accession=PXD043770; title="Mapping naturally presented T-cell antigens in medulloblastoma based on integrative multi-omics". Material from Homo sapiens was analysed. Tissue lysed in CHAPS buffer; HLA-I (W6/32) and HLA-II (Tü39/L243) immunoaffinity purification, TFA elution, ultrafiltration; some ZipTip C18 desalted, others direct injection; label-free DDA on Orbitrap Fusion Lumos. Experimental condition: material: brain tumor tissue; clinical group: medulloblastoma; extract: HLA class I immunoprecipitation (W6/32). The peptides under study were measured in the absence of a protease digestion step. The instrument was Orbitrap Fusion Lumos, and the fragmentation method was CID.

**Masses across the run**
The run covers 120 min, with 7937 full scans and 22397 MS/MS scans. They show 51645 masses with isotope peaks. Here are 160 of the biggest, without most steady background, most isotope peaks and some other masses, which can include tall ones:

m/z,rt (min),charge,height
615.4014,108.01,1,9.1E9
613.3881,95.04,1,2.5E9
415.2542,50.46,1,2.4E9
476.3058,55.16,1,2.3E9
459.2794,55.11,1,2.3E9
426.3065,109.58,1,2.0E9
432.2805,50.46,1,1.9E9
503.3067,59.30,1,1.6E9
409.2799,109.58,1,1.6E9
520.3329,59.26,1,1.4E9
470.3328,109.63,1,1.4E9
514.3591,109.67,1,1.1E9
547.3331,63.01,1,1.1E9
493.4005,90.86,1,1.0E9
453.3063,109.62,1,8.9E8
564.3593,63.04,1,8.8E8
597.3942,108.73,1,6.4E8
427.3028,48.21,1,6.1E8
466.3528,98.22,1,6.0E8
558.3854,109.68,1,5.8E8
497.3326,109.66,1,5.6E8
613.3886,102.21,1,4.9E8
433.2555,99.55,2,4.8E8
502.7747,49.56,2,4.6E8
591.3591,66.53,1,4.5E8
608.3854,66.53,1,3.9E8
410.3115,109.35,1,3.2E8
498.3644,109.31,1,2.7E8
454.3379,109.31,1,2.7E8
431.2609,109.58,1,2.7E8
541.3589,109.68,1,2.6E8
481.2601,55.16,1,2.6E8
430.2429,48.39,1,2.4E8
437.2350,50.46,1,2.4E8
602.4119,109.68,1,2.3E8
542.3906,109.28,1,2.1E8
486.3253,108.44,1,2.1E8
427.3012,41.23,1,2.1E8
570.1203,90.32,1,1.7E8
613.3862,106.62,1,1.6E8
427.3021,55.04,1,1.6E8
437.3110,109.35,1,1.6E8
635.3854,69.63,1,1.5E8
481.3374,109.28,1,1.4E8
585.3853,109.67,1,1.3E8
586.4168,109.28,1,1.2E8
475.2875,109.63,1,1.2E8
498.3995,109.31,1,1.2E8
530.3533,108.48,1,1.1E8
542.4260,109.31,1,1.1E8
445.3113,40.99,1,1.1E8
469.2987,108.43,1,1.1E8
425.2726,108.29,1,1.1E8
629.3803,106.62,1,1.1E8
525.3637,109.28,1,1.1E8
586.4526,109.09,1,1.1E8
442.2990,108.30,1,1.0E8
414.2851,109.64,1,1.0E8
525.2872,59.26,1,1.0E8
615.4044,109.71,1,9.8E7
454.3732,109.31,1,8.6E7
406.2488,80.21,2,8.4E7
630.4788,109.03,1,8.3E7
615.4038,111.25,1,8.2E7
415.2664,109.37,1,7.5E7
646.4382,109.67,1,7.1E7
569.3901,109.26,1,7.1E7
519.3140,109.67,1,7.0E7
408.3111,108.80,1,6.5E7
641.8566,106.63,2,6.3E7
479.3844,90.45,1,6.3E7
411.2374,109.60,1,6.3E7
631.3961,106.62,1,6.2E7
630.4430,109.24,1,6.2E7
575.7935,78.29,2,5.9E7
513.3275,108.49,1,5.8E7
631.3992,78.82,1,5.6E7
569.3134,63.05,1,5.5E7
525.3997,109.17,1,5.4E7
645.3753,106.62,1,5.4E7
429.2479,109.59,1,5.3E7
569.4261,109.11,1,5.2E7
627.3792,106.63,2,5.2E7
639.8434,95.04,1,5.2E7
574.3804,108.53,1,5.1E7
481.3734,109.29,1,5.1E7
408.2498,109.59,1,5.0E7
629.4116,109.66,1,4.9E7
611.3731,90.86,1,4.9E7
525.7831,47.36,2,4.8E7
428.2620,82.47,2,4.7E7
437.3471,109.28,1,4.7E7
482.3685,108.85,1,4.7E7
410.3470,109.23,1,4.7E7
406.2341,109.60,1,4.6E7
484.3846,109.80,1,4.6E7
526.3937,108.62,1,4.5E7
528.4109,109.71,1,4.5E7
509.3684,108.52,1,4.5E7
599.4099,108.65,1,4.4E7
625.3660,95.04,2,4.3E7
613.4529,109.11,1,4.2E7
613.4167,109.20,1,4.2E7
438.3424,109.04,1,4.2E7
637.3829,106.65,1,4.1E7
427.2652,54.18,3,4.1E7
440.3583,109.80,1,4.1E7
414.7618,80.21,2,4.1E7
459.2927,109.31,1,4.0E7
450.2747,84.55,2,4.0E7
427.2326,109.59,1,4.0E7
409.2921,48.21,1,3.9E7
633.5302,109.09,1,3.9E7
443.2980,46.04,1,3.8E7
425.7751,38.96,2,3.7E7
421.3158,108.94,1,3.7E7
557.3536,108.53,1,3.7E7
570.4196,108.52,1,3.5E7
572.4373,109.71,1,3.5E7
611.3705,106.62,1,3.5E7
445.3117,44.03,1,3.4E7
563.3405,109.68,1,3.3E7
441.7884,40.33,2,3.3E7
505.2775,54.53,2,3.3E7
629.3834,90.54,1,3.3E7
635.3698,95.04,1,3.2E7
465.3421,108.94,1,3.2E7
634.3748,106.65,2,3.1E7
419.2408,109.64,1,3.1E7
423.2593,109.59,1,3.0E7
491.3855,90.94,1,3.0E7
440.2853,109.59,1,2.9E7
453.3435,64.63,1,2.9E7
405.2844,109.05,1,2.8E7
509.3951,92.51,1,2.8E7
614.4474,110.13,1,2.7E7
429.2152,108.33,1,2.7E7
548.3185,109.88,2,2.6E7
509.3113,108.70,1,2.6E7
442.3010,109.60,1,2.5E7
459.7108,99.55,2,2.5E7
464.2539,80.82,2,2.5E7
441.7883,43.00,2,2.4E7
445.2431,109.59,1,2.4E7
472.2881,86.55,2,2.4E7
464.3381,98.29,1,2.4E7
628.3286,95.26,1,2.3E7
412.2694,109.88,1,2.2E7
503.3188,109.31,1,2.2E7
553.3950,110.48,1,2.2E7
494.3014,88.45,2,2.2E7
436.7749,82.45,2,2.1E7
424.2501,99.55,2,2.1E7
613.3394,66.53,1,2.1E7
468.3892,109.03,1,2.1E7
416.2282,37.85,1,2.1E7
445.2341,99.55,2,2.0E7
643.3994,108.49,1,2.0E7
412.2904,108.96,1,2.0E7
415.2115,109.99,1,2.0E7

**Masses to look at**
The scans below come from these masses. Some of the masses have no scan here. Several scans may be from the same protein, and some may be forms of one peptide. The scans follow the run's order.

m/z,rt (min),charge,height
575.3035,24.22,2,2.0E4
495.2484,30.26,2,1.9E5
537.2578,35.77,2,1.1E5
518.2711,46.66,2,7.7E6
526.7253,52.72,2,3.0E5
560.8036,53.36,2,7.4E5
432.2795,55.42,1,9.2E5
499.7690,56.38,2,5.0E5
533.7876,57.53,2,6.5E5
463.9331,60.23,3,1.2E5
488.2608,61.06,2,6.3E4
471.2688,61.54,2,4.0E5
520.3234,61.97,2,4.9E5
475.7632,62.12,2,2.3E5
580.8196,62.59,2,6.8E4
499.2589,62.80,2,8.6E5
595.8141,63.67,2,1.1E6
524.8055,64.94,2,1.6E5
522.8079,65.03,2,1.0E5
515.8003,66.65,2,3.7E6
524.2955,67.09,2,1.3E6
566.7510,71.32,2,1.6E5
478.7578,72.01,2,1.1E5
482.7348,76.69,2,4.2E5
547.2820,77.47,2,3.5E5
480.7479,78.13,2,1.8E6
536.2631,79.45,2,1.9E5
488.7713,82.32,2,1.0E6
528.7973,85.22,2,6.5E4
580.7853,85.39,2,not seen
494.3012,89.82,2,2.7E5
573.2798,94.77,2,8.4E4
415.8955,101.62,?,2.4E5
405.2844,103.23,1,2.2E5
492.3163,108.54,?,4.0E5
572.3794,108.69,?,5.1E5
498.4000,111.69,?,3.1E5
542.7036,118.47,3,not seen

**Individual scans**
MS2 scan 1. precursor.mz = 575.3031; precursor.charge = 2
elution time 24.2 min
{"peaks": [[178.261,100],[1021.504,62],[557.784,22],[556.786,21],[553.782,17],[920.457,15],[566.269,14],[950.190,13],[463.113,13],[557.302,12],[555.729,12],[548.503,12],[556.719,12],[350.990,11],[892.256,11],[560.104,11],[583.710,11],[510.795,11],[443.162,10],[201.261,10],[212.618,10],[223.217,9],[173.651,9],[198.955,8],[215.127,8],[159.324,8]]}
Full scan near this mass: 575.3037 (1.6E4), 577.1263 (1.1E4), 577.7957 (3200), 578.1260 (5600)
What each peak is: nothing assigned
Proposed peptide: no confident match

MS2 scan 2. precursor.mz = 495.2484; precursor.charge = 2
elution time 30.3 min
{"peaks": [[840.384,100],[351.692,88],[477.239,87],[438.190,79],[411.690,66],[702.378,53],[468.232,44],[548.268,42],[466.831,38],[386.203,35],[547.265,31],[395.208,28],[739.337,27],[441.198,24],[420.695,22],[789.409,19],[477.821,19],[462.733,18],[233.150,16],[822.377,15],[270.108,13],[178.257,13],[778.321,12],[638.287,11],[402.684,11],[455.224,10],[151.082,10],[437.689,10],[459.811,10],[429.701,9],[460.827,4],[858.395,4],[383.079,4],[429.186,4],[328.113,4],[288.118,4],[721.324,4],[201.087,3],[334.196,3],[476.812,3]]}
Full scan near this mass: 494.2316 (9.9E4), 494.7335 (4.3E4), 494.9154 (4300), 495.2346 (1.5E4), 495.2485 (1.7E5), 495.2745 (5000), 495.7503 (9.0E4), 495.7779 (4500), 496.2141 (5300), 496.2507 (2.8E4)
What each peak is: {"201.09": "b2+", "233.15": "y2+", "270.11": "b3-H2O+", "288.12": "b3+", "334.20": "y3+", "351.69": "y6++", "386.20": "y7-H2O++", "395.21": "y7++", "420.70": "b8-H2O++", "429.70": "b8++", "638.29": "b6-H2O+", "702.38": "y6+", "739.34": "b7-H2O+", "789.41": "y7+", "840.38": "b8-H2O+", "858.40": "b8+"}
Proposed peptide: EASPDRTTL
Estimated probability: 99%
Source protein: Rho guanine nucleotide exchange factor 10 (ARHGEF10, O15013)

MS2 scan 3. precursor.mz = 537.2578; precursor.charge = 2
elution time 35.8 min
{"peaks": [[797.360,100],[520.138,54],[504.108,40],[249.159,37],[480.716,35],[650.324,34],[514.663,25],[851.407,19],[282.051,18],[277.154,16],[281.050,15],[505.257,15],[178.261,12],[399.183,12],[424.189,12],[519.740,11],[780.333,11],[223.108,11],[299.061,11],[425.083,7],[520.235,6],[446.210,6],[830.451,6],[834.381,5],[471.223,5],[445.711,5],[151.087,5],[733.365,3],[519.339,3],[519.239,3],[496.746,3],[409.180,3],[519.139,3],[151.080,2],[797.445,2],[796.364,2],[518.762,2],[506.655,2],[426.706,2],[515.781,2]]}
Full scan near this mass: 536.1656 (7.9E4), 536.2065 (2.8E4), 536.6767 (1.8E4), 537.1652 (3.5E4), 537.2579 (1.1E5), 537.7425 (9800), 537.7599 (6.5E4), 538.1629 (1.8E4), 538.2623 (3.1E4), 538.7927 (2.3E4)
What each peak is: {"223.11": "y2+", "249.16": "a2+", "277.15": "b2+", "399.18": "y7++", "424.19": "b3+", "445.71": "b8-H2O++", "480.72": "y8++", "505.26": "precursor-CH4SO++", "650.32": "y6+", "733.37": "y7-CH4SO+", "780.33": "y7-NH3+", "797.36": "y7+", "834.38": "b7-NH3+", "851.41": "b7+"}
Proposed peptide: LYM(+15.99)KNGQGF
Estimated probability: 99%
Source protein: Ras-related protein Rap-1A (RAP1A, P62834) (or a close relative)

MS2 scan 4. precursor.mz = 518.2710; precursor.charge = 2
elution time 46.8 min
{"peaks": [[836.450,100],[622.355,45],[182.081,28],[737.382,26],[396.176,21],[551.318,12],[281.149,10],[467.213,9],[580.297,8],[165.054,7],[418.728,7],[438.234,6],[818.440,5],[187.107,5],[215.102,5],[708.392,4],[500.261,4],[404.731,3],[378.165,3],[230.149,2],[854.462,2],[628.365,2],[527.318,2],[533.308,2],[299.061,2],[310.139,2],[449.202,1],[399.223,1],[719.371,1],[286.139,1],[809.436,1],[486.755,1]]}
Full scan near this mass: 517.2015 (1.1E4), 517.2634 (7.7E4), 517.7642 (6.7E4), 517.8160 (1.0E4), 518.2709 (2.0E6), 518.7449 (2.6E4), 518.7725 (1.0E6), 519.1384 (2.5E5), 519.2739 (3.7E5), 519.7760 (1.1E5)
What each peak is: {"182.08": "y1+", "187.11": "DV-CO internal", "215.10": "DV internal", "230.15": "TK internal", "281.15": "y2+", "286.14": "ADV internal", "310.14": "b3-H2O+", "378.17": "y3-H2O+", "396.18": "y3+", "399.22": "LADV internal", "418.73": "b8-H2O++", "438.23": "b4-H2O+", "449.20": "y4-H2O+", "467.21": "y4+", "551.32": "b5-H2O+", "580.30": "y5+", "622.36": "b6-H2O+", "708.39": "y6+", "737.38": "b7-H2O+", "809.44": "y7+", "836.45": "b8-H2O+", "854.46": "b8+"}
Proposed peptide: EPTKLADVY
Estimated probability: 99%
Source protein: Glial fibrillary acidic protein (GFAP, P14136)

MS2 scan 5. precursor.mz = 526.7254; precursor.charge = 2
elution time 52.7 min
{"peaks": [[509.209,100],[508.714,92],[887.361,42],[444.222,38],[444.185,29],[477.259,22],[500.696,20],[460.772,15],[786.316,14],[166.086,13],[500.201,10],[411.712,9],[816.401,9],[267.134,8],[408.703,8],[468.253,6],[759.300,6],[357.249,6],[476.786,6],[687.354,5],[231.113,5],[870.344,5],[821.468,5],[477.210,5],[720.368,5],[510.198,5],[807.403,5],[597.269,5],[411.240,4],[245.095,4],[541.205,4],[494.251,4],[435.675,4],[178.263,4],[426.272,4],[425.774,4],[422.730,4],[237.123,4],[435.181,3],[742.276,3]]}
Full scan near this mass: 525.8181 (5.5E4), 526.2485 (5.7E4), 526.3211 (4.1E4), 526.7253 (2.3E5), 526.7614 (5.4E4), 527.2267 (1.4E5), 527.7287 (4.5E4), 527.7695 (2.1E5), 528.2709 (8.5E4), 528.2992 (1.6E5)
What each peak is: {"166.09": "y1+", "231.11": "a2+", "267.13": "y2+", "477.21": "y4-H2O+", "541.21": "b5-NH3+", "786.32": "b7+", "870.34": "b8-NH3+", "887.36": "b8+"}
Proposed peptide: (-17.03)-QFNGQNNTF
Estimated probability: 90%
Source protein: Zinc finger MIZ domain-containing protein 1 (ZMIZ1, Q9ULJ6)

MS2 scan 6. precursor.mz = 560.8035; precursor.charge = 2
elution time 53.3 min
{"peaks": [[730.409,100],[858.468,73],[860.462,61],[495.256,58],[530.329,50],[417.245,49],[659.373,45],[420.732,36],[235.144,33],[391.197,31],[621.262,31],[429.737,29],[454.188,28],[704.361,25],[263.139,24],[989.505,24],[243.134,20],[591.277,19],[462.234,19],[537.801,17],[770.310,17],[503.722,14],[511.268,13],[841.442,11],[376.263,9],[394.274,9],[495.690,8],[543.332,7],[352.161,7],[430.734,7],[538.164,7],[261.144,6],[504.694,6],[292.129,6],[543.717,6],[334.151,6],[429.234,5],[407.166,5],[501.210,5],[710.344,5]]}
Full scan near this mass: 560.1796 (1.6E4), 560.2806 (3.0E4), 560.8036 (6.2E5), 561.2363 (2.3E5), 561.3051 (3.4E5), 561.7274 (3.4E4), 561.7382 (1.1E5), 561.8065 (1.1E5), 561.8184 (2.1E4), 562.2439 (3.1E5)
What each peak is: {"235.14": "a2+", "243.13": "y2-H2O+", "261.14": "y2+", "263.14": "b2+", "292.13": "YQ internal", "391.20": "b3+", "417.25": "y3+", "420.73": "y7-H2O++", "429.74": "y7++", "430.73": "b7++", "462.23": "b4+", "495.26": "b8++", "511.27": "y8++", "530.33": "y4+", "591.28": "b5+", "659.37": "y5+", "704.36": "b6+", "730.41": "y6+", "841.44": "y7-NH3+", "858.47": "y7+", "860.46": "b7+", "989.51": "b8+"}
Proposed peptide: VYQAELREL
Estimated probability: 99%
Source protein: Glial fibrillary acidic protein (GFAP, P14136)

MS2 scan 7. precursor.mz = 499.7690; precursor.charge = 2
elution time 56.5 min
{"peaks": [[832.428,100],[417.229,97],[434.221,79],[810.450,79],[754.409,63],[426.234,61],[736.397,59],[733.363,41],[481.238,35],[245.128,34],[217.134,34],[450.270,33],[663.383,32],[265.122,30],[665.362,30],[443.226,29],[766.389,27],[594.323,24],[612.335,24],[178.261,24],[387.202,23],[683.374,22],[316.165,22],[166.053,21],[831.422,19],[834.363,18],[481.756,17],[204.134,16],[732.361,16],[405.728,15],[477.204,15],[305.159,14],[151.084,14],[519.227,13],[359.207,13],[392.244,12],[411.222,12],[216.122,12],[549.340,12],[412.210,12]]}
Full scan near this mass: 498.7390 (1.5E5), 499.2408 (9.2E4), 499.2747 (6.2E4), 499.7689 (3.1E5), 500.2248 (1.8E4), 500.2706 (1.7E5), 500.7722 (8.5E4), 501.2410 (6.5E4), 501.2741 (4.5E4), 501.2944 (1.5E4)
What each peak is: {"217.13": "a2+", "245.13": "b2+", "316.17": "b3+", "359.21": "a4+", "387.20": "b4+", "417.23": "y8-H2O++", "426.23": "y8++", "434.22": "b8++", "481.24": "y4-H2O+", "594.32": "y5-H2O+", "612.34": "y5+", "665.36": "y6-H2O+", "683.37": "y6+", "736.40": "y7-H2O+", "754.41": "y7+", "766.39": "b7+"}
Proposed peptide: FPAAIEHTI
Estimated probability: 99%
Source protein: Ubiquitin-like modifier-activating enzyme 6 (UBA6, A0AVT1)

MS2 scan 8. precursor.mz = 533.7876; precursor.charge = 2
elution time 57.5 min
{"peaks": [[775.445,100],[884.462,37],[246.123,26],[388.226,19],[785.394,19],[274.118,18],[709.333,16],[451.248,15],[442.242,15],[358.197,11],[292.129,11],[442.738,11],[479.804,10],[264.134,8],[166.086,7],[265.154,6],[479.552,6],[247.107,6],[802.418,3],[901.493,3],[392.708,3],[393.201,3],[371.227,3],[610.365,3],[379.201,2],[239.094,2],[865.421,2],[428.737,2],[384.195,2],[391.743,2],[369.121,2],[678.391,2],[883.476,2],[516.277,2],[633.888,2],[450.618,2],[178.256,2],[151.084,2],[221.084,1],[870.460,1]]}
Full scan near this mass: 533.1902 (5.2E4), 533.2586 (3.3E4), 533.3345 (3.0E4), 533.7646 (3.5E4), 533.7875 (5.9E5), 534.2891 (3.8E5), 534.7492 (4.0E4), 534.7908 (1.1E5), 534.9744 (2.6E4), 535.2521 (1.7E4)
What each peak is: {"166.09": "y1+", "264.13": "a2+", "265.15": "y2+", "274.12": "b2-H2O+", "292.13": "b2+", "388.23": "y7++", "392.71": "b7-H2O++", "393.20": "b7-NH3++", "442.24": "b8-H2O++", "442.74": "b8-NH3++", "451.25": "b8++", "610.37": "PGRSLV internal", "678.39": "y6+", "775.45": "y7+", "785.39": "b7-NH3+", "802.42": "b7+", "883.48": "b8-H2O+", "884.46": "b8-NH3+", "901.49": "b8+"}
Proposed peptide: QYPGRSLVF
Estimated probability: 99%
Source protein: ATP-dependent RNA helicase DDX24 (DDX24, Q9GZR7)

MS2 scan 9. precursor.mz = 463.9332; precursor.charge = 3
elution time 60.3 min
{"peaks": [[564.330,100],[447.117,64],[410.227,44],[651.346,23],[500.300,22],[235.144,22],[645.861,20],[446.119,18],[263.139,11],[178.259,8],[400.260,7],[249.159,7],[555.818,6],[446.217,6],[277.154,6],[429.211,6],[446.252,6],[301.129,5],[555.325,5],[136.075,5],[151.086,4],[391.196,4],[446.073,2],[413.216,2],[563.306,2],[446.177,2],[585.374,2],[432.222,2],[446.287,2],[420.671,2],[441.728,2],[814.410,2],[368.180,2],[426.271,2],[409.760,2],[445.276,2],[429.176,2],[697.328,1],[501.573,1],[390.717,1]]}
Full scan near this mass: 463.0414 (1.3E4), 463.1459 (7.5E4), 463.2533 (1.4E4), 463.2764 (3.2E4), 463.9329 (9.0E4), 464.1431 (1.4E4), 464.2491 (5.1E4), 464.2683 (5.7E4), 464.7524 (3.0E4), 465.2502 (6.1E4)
Against scan 6, the neutral mass is about 269.19 Da heavier. Shared peaks include scan 6's b2+ and b3+. Shifted by that mass, divided by the ion's charge: scan 6's y7++ to 564.33 (y9++ here), y8++ to 645.86 (y10++ here).
What each peak is: {"136.08": "Imm-Y", "235.14": "a2+", "263.14": "b2+", "391.20": "b3+", "400.26": "y6++", "500.30": "y8++", "555.33": "y9-H2O++", "555.82": "y9-NH3++", "564.33": "y9++", "645.86": "y10++"}
Proposed peptide: VYQAELRELRL
Estimated probability: 90%
Source protein: Glial fibrillary acidic protein (GFAP, P14136)

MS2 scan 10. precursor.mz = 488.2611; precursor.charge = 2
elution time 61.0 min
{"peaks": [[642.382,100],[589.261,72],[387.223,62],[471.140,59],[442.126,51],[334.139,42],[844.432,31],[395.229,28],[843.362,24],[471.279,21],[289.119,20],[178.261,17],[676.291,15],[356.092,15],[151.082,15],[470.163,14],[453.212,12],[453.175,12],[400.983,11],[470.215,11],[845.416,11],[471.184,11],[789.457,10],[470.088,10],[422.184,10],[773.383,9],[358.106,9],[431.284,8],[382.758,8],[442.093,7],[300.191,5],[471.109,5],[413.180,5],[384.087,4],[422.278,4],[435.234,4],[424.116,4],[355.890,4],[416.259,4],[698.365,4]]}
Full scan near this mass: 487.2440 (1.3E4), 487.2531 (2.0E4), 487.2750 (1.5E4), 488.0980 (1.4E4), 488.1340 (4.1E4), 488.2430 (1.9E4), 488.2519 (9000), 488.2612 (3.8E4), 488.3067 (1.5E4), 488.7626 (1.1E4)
What each peak is: {"334.14": "b3+", "395.23": "y7++", "413.18": "b4-H2O+", "642.38": "y6+", "773.38": "b7+", "789.46": "y7+"}
Proposed peptide: DAFPDKVAI
Estimated probability: 98%
Source protein: Glycogen phosphorylase, muscle form (PYGM, P11217)

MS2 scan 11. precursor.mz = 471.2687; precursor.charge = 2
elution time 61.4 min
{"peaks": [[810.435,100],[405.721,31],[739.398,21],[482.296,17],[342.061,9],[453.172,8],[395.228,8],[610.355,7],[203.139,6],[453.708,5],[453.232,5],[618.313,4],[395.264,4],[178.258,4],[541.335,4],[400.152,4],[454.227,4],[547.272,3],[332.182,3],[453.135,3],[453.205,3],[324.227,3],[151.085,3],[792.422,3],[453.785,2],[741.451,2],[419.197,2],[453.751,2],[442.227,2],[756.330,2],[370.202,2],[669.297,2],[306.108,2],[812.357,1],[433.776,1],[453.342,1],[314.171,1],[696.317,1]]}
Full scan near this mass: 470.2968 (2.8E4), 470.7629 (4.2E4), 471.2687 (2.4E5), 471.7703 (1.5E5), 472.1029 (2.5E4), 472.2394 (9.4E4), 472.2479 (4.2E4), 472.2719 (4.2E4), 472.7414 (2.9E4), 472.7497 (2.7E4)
What each peak is: {"203.14": "y2+", "314.17": "y3-H2O+", "324.23": "b3+", "332.18": "y3+", "395.26": "b4+", "442.23": "y4-H2O+", "482.30": "b5+", "547.27": "y5+", "610.36": "b6+", "618.31": "y6+", "739.40": "b7+", "792.42": "b8-H2O+", "810.44": "b8+"}
Proposed peptide: LPLASQEAL
Estimated probability: 98%
Source protein: Dolichyl-diphosphooligosaccharide--protein glycosyltransferase subunit 2 (RPN2, P04844)

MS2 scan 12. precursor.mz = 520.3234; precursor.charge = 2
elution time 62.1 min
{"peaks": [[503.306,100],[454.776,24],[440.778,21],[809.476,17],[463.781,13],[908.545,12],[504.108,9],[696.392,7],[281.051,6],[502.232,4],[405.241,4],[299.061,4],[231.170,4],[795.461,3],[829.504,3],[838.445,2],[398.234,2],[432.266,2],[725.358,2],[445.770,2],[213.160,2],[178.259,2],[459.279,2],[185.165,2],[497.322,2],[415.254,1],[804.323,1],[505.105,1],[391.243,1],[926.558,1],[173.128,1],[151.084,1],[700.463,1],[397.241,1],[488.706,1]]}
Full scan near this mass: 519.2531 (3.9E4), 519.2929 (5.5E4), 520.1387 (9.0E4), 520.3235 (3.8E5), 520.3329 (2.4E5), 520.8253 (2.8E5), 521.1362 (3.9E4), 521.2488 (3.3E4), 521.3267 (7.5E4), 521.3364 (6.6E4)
What each peak is: {"213.16": "y2-H2O+", "231.17": "y2+", "405.24": "b7++", "415.25": "y7++", "445.77": "b8-H2O++", "454.78": "b8++", "463.78": "y8++", "696.39": "b6+", "700.46": "y6+", "809.48": "b7+", "829.50": "y7+", "908.55": "b8+", "926.56": "y8+"}
Proposed peptide: LPEKEVLVL
Estimated probability: 98%
Source protein: Phosducin-like protein (PDCL, Q13371)

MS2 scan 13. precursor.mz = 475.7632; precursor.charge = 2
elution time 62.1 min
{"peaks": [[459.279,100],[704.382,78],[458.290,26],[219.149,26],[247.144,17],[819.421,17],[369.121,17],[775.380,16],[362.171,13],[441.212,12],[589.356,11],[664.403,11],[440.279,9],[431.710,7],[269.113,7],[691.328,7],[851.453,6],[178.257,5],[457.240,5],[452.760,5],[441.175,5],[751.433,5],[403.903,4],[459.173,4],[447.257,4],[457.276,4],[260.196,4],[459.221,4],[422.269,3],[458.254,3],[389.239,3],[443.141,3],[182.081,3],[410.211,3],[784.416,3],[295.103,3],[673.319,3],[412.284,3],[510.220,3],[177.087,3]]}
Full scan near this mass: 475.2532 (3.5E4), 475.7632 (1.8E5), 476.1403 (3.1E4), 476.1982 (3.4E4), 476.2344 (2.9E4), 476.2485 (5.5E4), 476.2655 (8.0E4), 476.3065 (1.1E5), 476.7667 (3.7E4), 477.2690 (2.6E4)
What each peak is: {"219.15": "a2+", "247.14": "b2+", "260.20": "y2+", "362.17": "b3+", "389.24": "y3+", "410.21": "b7++", "457.24": "b4-H2O+", "589.36": "y5+", "673.32": "b6-H2O+", "691.33": "b6+", "704.38": "y6+", "819.42": "b7+", "851.45": "y7+"}
Proposed peptide: VFDLSEKL
Estimated probability: 99%
Source protein: COP9 signalosome complex subunit 5 (COPS5, Q92905)

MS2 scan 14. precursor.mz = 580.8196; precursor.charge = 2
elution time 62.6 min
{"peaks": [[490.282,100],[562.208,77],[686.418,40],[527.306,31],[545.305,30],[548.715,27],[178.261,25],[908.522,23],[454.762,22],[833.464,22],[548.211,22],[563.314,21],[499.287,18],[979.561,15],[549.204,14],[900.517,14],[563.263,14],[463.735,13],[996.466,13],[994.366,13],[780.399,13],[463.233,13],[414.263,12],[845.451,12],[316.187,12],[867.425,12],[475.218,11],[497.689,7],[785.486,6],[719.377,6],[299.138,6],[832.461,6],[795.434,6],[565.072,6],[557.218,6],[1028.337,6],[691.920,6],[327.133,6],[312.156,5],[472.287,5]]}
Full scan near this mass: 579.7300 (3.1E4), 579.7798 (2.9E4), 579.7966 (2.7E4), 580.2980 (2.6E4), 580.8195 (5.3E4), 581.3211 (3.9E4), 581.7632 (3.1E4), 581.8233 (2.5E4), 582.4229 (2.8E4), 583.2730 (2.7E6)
What each peak is: {"312.16": "PDV internal", "316.19": "y3+", "472.29": "y4+", "475.22": "b4+", "490.28": "y9-H2O++", "499.29": "y9++", "686.42": "y6+", "785.49": "y7+", "845.45": "b7+", "900.52": "y8+", "979.56": "y9-H2O+"}
Proposed peptide: YPDVLTRPSL
Estimated probability: 99%
Source protein: Nuclear pore complex protein Nup153 (NUP153, P49790)

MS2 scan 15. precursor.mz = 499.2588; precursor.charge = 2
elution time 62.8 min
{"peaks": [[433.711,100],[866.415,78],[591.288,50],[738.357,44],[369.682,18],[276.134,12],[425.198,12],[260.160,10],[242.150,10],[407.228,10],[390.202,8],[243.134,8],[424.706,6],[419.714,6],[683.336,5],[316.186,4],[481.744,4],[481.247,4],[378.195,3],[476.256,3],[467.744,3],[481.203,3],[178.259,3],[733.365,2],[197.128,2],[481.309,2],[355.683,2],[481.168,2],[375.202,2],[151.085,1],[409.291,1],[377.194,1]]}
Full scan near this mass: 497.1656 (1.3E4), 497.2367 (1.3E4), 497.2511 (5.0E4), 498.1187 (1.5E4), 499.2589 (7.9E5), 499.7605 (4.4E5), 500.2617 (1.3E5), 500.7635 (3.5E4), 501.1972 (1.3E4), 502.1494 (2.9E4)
What each peak is: {"242.15": "y2-H2O+", "243.13": "y2-NH3+", "260.16": "y2+", "276.13": "FQ internal", "369.68": "b6++", "375.20": "VFQ internal", "377.19": "b3+", "390.20": "y3-NH3+", "407.23": "y3+", "424.71": "b7-H2O++", "425.20": "b7-NH3++", "433.71": "b7++", "591.29": "b5+", "738.36": "b6+", "866.42": "b7+"}
Proposed peptide: RYGDVFQI
Estimated probability: 98%
Source protein: Cytochrome P450 1B1 (CYP1B1, Q16678)

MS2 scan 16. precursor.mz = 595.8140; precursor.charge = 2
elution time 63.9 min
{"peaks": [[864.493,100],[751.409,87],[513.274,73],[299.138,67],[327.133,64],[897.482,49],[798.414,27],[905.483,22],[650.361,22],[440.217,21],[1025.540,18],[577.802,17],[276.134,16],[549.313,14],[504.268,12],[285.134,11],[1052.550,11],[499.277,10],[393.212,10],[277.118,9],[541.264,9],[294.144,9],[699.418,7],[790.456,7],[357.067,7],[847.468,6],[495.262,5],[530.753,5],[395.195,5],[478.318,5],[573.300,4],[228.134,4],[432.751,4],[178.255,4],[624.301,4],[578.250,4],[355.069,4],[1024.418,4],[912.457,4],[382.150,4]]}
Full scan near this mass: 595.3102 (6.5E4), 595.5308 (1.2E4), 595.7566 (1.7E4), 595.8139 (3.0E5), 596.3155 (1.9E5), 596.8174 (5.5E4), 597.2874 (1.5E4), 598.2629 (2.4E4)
What each peak is: {"228.13": "VQ internal", "276.13": "y2-H2O+", "277.12": "y2-NH3+", "294.14": "y2+", "299.14": "a2+", "327.13": "b2+", "393.21": "y3+", "432.75": "y7++", "440.22": "b3+", "504.27": "b8-H2O++", "513.27": "b8++", "541.26": "b4+", "549.31": "y4+", "624.30": "b5-H2O+", "650.36": "y5+", "751.41": "y6+", "798.41": "b6+", "847.47": "y7-NH3+", "864.49": "y7+", "897.48": "b7+", "1025.54": "b8+"}
Proposed peptide: YYITTRVQF
Estimated probability: 99%
Source protein: Tyrosine-protein kinase Fgr (FGR, P09769)

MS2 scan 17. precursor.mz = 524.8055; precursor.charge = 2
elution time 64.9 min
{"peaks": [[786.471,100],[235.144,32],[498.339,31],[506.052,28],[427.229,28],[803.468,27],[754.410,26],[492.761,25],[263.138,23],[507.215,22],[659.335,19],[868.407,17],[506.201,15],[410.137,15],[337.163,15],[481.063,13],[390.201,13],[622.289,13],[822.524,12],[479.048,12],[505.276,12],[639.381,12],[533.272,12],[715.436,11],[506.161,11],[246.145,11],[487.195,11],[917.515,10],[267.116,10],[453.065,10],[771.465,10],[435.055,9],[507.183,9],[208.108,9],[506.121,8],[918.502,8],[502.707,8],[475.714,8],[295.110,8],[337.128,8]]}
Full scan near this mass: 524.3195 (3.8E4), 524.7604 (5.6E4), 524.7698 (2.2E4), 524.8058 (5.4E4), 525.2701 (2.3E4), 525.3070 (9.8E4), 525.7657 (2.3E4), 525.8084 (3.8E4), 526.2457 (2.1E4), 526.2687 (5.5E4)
What each peak is: {"235.14": "a2+", "246.15": "y2+", "263.14": "b2+", "715.44": "y6+", "786.47": "y7+", "803.47": "b7+", "917.52": "b8+"}
Proposed peptide: VYADKLLNI
Estimated probability: 95%
Source protein: CTD small phosphatase-like protein 2 (CTDSPL2, Q05D32)
Another precursor seems to contribute: M(+15.99)FDIVGTHL, charge 2, m/z 524.76; its peaks: b2+ 295.11, b3+ 410.14, y4+ 427.23, b5+ 622.29, y6+ 639.38, y7+ 754.41

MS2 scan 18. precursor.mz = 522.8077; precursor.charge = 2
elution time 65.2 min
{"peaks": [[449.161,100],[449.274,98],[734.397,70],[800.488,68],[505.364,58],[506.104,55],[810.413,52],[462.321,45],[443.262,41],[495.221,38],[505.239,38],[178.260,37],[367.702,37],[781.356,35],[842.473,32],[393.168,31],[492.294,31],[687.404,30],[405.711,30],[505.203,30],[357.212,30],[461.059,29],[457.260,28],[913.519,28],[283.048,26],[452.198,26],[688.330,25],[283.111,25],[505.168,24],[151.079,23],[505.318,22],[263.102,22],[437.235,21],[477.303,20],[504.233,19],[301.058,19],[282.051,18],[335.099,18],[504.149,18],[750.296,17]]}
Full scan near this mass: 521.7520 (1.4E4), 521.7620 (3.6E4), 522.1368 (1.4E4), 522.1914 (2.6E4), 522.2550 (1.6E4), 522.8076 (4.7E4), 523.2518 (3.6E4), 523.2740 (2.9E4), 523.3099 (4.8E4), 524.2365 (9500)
What each peak is: {"449.27": "y8++", "457.26": "b8++", "687.40": "y6+", "800.49": "y7+", "842.47": "b7+", "913.52": "b8+"}
Proposed peptide: FPINKELAL
Estimated probability: 99%
Source protein: Pleckstrin homology domain-containing family H member 1 (PLEKHH1, Q9ULM0)

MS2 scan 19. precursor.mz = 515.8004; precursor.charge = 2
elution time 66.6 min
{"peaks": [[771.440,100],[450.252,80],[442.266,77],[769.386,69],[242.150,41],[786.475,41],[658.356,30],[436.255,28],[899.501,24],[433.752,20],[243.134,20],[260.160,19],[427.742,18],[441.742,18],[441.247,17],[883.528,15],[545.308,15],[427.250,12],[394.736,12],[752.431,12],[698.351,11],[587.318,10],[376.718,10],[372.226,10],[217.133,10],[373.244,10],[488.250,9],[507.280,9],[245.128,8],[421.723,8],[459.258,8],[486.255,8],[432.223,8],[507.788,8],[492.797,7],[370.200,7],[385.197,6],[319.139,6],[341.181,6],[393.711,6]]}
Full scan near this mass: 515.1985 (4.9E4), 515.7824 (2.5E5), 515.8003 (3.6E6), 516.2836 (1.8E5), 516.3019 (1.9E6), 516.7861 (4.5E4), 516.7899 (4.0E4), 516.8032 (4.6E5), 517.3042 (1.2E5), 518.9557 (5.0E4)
What each peak is: {"217.13": "a2+", "242.15": "y2-H2O+", "243.13": "y2-NH3+", "245.13": "b2+", "260.16": "y2+", "341.18": "PDK internal", "373.24": "y3+", "427.25": "y4-NH3+", "433.75": "y8-NH3++", "441.25": "b8-H2O++", "441.74": "b8-NH3++", "442.27": "y8++", "450.25": "b8++", "488.25": "b4+", "587.32": "b5+", "658.36": "b6+", "771.44": "b7+", "786.48": "y7+", "883.53": "y8+", "899.50": "b8+"}
Proposed peptide: FPDKVAIQL
Estimated probability: 99%
Source protein: Glycogen phosphorylase, muscle form (PYGM, P11217) (or a close relative)

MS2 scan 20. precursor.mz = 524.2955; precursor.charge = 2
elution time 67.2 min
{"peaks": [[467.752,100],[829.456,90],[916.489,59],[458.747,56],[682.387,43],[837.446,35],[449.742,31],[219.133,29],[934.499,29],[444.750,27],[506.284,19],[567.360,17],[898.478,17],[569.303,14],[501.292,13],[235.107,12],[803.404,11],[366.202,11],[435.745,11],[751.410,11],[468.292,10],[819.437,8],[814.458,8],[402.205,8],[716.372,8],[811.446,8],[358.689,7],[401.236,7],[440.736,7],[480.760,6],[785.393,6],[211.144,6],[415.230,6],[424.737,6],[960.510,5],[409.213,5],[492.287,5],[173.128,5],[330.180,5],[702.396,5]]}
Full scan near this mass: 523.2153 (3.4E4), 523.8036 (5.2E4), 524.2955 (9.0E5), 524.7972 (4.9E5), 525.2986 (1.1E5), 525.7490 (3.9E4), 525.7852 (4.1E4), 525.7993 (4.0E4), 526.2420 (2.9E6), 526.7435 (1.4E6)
What each peak is: {"211.14": "b2+", "219.13": "y2+", "235.11": "FS internal", "366.20": "y3+", "415.23": "b7++", "449.74": "b8-H2O++", "458.75": "b8++", "467.75": "y8++", "468.29": "b4+", "567.36": "b5+", "569.30": "PTRVD internal", "682.39": "b6+", "716.37": "PTRVDF internal", "811.45": "b7-H2O+", "819.44": "y7-H2O+", "829.46": "b7+", "837.45": "y7+", "898.48": "b8-H2O+", "916.49": "b8+", "934.50": "y8+"}
Proposed peptide: LPTRVDFSL
Estimated probability: 99%
Source protein: Glial fibrillary acidic protein (GFAP, P14136)

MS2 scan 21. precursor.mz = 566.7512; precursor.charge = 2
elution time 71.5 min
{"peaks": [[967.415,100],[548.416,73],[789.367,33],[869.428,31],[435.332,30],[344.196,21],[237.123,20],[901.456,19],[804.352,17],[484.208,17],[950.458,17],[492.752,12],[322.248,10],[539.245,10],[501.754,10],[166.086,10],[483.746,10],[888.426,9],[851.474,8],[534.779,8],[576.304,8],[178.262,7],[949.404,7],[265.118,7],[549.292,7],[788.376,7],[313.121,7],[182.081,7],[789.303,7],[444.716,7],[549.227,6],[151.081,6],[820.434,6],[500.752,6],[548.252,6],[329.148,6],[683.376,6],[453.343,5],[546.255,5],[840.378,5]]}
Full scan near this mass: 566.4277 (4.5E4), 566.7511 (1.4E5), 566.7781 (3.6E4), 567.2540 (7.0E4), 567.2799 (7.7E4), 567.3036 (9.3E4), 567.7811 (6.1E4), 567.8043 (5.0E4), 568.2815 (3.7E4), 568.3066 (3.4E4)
What each peak is: {"166.09": "y1+", "329.15": "y2+", "344.20": "b3+", "546.26": "b5+", "789.30": "y7+", "804.35": "b8+", "949.40": "b9-H2O+", "967.42": "b9+"}
Proposed peptide: FPVSDGSNYF
Estimated probability: 90%
Source protein: GPI-anchor transamidase component PIGT (PIGT, Q969N2)

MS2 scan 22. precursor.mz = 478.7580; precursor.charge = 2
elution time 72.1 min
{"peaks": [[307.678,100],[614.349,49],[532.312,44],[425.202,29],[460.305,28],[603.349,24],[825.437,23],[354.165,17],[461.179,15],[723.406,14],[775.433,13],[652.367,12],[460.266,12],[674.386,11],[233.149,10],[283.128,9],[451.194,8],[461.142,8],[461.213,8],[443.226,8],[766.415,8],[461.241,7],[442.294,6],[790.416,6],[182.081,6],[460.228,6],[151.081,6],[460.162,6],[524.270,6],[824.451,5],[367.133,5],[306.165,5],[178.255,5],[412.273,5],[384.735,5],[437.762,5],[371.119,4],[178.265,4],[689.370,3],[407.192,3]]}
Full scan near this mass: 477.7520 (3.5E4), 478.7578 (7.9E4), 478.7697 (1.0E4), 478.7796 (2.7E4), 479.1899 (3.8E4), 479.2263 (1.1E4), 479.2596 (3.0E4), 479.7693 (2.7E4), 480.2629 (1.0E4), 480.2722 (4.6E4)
What each peak is: {"182.08": "y1+", "283.13": "y2+", "354.17": "y3+", "407.19": "y4-H2O+", "425.20": "y4+", "524.27": "y5+", "532.31": "b5+", "603.35": "b6+", "674.39": "b7+", "766.42": "y7-H2O+", "775.43": "b8+"}
Proposed peptide: TALFVAATY
Estimated probability: 99%
Source protein: Dolichyl-diphosphooligosaccharide--protein glycosyltransferase subunit 2 (RPN2, P04844)

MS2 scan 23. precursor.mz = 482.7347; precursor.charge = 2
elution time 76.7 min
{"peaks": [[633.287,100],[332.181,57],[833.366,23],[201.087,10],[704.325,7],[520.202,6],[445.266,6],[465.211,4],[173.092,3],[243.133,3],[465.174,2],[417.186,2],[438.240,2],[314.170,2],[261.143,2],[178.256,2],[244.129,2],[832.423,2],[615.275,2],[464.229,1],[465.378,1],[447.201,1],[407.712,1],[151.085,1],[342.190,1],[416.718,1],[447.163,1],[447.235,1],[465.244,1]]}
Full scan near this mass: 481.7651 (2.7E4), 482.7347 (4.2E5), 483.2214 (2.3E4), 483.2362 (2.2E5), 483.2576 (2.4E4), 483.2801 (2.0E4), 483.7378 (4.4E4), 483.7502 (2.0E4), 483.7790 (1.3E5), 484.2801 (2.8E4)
What each peak is: {"173.09": "AE-CO internal", "201.09": "AE internal", "243.13": "y2-H2O+", "261.14": "y2+", "314.17": "y3-H2O+", "332.18": "y3+", "445.27": "y4+", "520.20": "b5+", "615.28": "b6-H2O+", "633.29": "b6+", "704.33": "b7+", "833.37": "b8+"}
Proposed peptide: AFDDAIAEL
Estimated probability: 98%
Source protein: 14-3-3 protein gamma (YWHAG, P61981) (or a close relative)

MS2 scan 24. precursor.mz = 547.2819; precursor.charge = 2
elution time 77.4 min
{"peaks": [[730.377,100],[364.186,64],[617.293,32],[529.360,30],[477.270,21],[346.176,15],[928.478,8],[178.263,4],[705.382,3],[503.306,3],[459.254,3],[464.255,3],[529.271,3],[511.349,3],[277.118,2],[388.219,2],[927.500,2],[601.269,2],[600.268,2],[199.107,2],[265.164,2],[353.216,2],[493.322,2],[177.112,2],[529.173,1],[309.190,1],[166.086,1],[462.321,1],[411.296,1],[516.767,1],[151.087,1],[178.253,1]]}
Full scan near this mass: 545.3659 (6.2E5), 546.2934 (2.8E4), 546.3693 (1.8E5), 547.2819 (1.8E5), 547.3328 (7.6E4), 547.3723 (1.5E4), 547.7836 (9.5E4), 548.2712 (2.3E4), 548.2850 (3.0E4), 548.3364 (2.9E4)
What each peak is: {"166.09": "y1+", "199.11": "PT internal", "346.18": "y3-H2O+", "364.19": "y3+", "477.27": "y4+", "600.27": "b5-NH3+", "617.29": "b5+", "705.38": "y6+", "730.38": "b6+", "928.48": "b8+"}
Proposed peptide: YPQEVIPTF
Estimated probability: 99%
Source protein: DNA replication licensing factor MCM4 (MCM4, P33991)

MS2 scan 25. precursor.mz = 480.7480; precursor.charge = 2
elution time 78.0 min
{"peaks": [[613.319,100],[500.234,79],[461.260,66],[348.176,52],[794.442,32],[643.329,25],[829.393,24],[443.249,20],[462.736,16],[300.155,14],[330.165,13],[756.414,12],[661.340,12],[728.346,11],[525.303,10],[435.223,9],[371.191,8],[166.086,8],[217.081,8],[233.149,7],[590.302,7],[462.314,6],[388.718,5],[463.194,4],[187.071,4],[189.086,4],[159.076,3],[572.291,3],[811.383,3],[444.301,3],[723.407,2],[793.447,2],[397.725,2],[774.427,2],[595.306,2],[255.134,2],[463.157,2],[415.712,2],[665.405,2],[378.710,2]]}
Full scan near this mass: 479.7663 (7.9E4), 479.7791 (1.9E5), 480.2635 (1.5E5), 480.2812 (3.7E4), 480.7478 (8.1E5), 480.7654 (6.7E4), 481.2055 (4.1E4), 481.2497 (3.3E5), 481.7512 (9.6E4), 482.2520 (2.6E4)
What each peak is: {"159.08": "a2+", "187.07": "b2+", "189.09": "DT-CO internal", "217.08": "DT internal", "233.15": "y2+", "300.16": "b3+", "330.17": "y3-H2O+", "348.18": "y3+", "371.19": "b4+", "443.25": "y4-H2O+", "461.26": "y4+", "500.23": "b5+", "572.29": "y5-H2O+", "590.30": "y5+", "595.31": "b6-H2O+", "613.32": "b6+", "643.33": "y6-H2O+", "661.34": "y6+", "728.35": "b7+", "756.41": "y7-H2O+", "774.43": "y7+", "811.38": "b8-H2O+", "829.39": "b8+"}
Proposed peptide: DAIAELDTL
Estimated probability: 99%
Source protein: 14-3-3 protein gamma (YWHAG, P61981) (or a close relative)

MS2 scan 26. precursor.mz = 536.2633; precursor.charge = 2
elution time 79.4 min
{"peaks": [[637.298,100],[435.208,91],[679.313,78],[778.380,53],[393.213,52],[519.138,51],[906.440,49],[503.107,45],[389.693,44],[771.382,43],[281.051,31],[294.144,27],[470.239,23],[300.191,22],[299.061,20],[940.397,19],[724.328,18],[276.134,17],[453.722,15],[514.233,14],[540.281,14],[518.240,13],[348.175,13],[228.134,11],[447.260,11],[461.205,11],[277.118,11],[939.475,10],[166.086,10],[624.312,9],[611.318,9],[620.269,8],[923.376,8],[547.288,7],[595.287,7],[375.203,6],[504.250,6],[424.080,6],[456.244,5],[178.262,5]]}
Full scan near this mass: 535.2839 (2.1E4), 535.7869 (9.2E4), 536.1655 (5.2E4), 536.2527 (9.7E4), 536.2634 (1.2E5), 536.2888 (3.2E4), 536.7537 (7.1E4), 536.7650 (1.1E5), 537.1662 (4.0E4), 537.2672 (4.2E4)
What each peak is: {"166.09": "y1+", "276.13": "y2-H2O+", "277.12": "y2-NH3+", "294.14": "y2+", "375.20": "y3-H2O+", "393.21": "y3+", "461.21": "b4+", "514.23": "b5-H2O+", "540.28": "y4+", "611.32": "y5+", "679.31": "b6+", "778.38": "b7+", "906.44": "b8+"}
Proposed peptide: VM(+15.99)DVAFVQF
Estimated probability: 99%
Source protein: BOS complex subunit NOMO2 (NOMO2, Q5JPE7) (or a close relative)
Another precursor seems to contribute: FFDNISSEL, charge 2, m/z 536.25; its peaks: y3+ 348.18, y4+ 435.21, b5+ 637.30, b6+ 724.33, b8+ 940.40

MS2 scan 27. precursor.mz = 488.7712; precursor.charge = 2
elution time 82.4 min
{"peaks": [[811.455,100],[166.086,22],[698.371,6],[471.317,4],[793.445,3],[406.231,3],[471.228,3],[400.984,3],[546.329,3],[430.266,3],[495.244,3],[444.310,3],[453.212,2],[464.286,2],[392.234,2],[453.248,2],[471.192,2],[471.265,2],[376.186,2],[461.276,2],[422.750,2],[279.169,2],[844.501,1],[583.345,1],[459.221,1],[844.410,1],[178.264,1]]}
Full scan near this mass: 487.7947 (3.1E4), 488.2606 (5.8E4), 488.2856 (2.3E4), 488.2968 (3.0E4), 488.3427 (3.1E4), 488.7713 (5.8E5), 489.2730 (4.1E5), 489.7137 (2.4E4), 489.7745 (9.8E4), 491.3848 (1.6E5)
What each peak is: {"166.09": "y1+", "279.17": "y2+", "376.19": "y3-H2O+", "464.29": "b5-H2O+", "495.24": "y4+", "583.35": "b6+", "698.37": "b7+", "793.45": "b8-H2O+", "811.46": "b8+"}
Proposed peptide: VPATITDIF
Estimated probability: 95%
Source protein: Cytochrome P450 1B1 (CYP1B1, Q16678)

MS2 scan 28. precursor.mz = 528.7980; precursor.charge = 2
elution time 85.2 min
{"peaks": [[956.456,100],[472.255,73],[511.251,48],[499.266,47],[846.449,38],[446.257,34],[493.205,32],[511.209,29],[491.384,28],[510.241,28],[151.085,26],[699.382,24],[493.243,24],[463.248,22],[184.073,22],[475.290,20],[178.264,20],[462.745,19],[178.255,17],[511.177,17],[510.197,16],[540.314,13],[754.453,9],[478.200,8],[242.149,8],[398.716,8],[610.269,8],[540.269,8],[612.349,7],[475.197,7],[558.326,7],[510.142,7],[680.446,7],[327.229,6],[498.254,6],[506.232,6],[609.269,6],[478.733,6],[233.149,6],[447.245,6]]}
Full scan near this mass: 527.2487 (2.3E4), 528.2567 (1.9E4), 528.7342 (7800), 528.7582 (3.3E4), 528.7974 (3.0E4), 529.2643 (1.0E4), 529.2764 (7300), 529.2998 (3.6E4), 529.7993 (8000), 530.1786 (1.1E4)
What each peak is: {"446.26": "b8++", "463.25": "y8-H2O++", "472.26": "y8++", "499.27": "y4+", "540.31": "b5-H2O+", "558.33": "b5+", "612.35": "y5+", "699.38": "y6+", "754.45": "b7+", "846.45": "y7+"}
Proposed peptide: LPFSIPVHF
Estimated probability: 99%
Source protein: Pleckstrin homology domain-containing family H member 1 (PLEKHH1, Q9ULM0) (or a close relative)

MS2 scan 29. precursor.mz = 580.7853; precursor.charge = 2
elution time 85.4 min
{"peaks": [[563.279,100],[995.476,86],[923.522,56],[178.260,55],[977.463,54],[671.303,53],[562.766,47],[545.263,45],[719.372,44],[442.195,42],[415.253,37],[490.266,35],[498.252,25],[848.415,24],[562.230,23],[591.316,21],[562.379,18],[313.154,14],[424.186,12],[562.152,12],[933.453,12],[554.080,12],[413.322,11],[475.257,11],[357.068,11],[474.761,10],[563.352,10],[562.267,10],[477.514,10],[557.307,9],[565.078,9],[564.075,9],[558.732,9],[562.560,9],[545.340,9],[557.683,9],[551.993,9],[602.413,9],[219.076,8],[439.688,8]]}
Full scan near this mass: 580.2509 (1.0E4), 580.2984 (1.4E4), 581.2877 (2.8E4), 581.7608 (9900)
What each peak is: {"313.15": "y2+", "424.19": "y3-H2O+", "442.20": "y3+", "490.27": "b4+", "591.32": "b5+", "671.30": "y5+", "719.37": "b6+", "848.42": "b7+", "977.46": "b8-H2O+", "995.48": "b8+"}
Proposed peptide: VYNLTQEFF
Estimated probability: 99%
Source protein: Spermine oxidase (SMOX, Q9NWM0)

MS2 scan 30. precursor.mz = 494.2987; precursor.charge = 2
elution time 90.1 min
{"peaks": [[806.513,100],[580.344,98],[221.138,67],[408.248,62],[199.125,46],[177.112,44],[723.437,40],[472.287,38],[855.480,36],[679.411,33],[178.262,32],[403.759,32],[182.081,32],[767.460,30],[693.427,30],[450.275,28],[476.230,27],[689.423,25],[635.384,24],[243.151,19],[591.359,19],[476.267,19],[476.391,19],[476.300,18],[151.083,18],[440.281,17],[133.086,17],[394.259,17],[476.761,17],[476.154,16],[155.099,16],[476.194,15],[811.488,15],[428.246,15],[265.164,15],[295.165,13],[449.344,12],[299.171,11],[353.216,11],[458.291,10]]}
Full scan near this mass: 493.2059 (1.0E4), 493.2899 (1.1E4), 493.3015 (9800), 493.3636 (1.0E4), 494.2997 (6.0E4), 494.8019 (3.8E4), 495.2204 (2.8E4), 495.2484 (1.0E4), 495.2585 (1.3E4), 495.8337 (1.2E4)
What each peak is: {"182.08": "y1+", "295.17": "y2+", "299.17": "b3+", "353.22": "ALPA internal", "408.25": "y3+", "580.34": "b6+", "689.42": "y6+", "693.43": "b7+", "806.51": "b8+"}
Proposed peptide: NALPALLIY
Estimated probability: 95%
Source protein: Phosducin-like protein (PDCL, Q13371)

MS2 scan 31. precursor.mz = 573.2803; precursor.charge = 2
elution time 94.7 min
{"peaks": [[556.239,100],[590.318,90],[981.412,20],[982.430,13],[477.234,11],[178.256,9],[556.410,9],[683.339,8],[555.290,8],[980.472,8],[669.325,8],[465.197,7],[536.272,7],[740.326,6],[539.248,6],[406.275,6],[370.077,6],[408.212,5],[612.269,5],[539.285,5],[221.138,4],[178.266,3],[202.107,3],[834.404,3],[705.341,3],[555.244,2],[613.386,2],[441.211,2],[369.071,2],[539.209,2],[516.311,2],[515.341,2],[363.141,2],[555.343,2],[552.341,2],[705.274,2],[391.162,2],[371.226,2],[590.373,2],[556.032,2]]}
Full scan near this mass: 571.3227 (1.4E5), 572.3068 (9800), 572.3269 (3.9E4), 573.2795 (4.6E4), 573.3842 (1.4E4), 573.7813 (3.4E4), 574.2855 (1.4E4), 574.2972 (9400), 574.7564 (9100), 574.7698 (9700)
What each peak is: {"391.16": "DQF internal", "441.21": "y3+", "477.23": "b4+", "539.21": "y4-NH3+", "556.24": "y4+", "590.32": "b5+", "669.33": "y5+", "705.34": "b6+", "980.47": "b8+"}
Proposed peptide: AYEIIDQFF
Estimated probability: 99%
Source protein: Importin subunit alpha-3 (KPNA4, O00629)
Another precursor seems to contribute: SYDVFQLEF, charge 2, m/z 574.27; its peaks: y3+ 408.21, b4+ 465.20, y4+ 536.27, b5+ 612.27, y5+ 683.34, b6+ 740.33

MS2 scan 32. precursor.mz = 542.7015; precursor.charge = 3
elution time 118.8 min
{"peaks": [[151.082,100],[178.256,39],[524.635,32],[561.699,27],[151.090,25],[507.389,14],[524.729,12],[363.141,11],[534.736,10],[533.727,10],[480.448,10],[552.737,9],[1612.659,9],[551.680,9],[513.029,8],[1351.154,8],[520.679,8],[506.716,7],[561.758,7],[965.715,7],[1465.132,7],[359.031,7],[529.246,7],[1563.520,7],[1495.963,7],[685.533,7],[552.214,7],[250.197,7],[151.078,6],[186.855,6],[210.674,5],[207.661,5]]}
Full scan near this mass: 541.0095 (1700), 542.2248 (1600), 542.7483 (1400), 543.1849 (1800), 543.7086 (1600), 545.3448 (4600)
What each peak is: nothing assigned
Proposed peptide: no peptide assigned

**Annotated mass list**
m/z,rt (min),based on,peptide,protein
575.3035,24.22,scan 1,not assigned,-
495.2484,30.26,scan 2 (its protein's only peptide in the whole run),EASPDRTTL,ARHGEF10 (rests on one peptide)
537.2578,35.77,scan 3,LYM(+15.99)KNGQGF,RAP1A (or a close relative)
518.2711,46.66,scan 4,EPTKLADVY,GFAP
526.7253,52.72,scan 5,(-17.03)-QFNGQNNTF,ZMIZ1
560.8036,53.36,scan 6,VYQAELREL,GFAP
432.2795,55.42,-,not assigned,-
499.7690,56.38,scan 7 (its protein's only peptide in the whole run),FPAAIEHTI,UBA6 (rests on one peptide)
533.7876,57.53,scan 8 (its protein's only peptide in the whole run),QYPGRSLVF,DDX24 (rests on one peptide)
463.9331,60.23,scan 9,VYQAELRELRL,GFAP
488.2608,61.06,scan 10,DAFPDKVAI,PYGM
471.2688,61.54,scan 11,LPLASQEAL,RPN2
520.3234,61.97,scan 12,LPEKEVLVL,PDCL
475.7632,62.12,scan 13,VFDLSEKL,COPS5
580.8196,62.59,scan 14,YPDVLTRPSL,NUP153
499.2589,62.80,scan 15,RYGDVFQI,CYP1B1
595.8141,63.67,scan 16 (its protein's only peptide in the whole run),YYITTRVQF,FGR (rests on one peptide)
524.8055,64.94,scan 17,VYADKLLNI,CTDSPL2
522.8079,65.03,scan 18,FPINKELAL,PLEKHH1
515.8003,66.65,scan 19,FPDKVAIQL,PYGM (or a close relative)
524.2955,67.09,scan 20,LPTRVDFSL,GFAP
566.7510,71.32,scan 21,FPVSDGSNYF,PIGT
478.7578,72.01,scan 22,TALFVAATY,RPN2
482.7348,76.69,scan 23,AFDDAIAEL,YWHAG (or a close relative)
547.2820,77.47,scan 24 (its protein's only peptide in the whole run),YPQEVIPTF,MCM4 (rests on one peptide)
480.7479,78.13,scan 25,DAIAELDTL,YWHAG (or a close relative)
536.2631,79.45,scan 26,VM(+15.99)DVAFVQF,NOMO2 (or a close relative)
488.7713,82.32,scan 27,VPATITDIF,CYP1B1
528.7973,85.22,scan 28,LPFSIPVHF,PLEKHH1 (or a close relative)
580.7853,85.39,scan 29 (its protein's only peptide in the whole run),VYNLTQEFF,SMOX (rests on one peptide)
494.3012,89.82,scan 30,NALPALLIY,PDCL
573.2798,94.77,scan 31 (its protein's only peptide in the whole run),AYEIIDQFF,KPNA4 (rests on one peptide)
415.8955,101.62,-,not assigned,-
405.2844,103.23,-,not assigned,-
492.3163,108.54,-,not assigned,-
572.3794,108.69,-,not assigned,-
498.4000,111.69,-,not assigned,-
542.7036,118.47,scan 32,not assigned,-

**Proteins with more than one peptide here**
- Scans 4, 6, 9 and 20: 4 peptides of Glial fibrillary acidic protein (GFAP, P14136). These scans cover residues 46-54 and 108-125 of its 432 residues.
- Scans 10 and 19: 2 peptides of Glycogen phosphorylase, muscle form (PYGM, P11217). These scans cover residues 328-338 of its 842 residues. 1 of the peptides could also come from a close relative.
- Scans 11 and 22: 2 peptides of Dolichyl-diphosphooligosaccharide--protein glycosyltransferase subunit 2 (RPN2, P04844). These scans cover residues 137-145 and 208-216 of its 631 residues.
- Scans 12 and 30: 2 peptides of Phosducin-like protein (PDCL, Q13371). These scans cover residues 231-239 and 274-282 of its 301 residues.
- Scans 15 and 27: 2 peptides of Cytochrome P450 1B1 (CYP1B1, Q16678). These scans cover residues 80-87 and 320-328 of its 543 residues.
- Scans 18 and 28: 2 peptides of Pleckstrin homology domain-containing family H member 1 (PLEKHH1, Q9ULM0). These scans cover residues 995-1003 and 1126-1134 of its 1364 residues. 1 of the peptides could also come from a close relative.
- Scans 23 and 25: 2 peptides of 14-3-3 protein gamma (YWHAG, P61981). These scans cover residues 200-211 of its 247 residues. Each could also come from a close relative.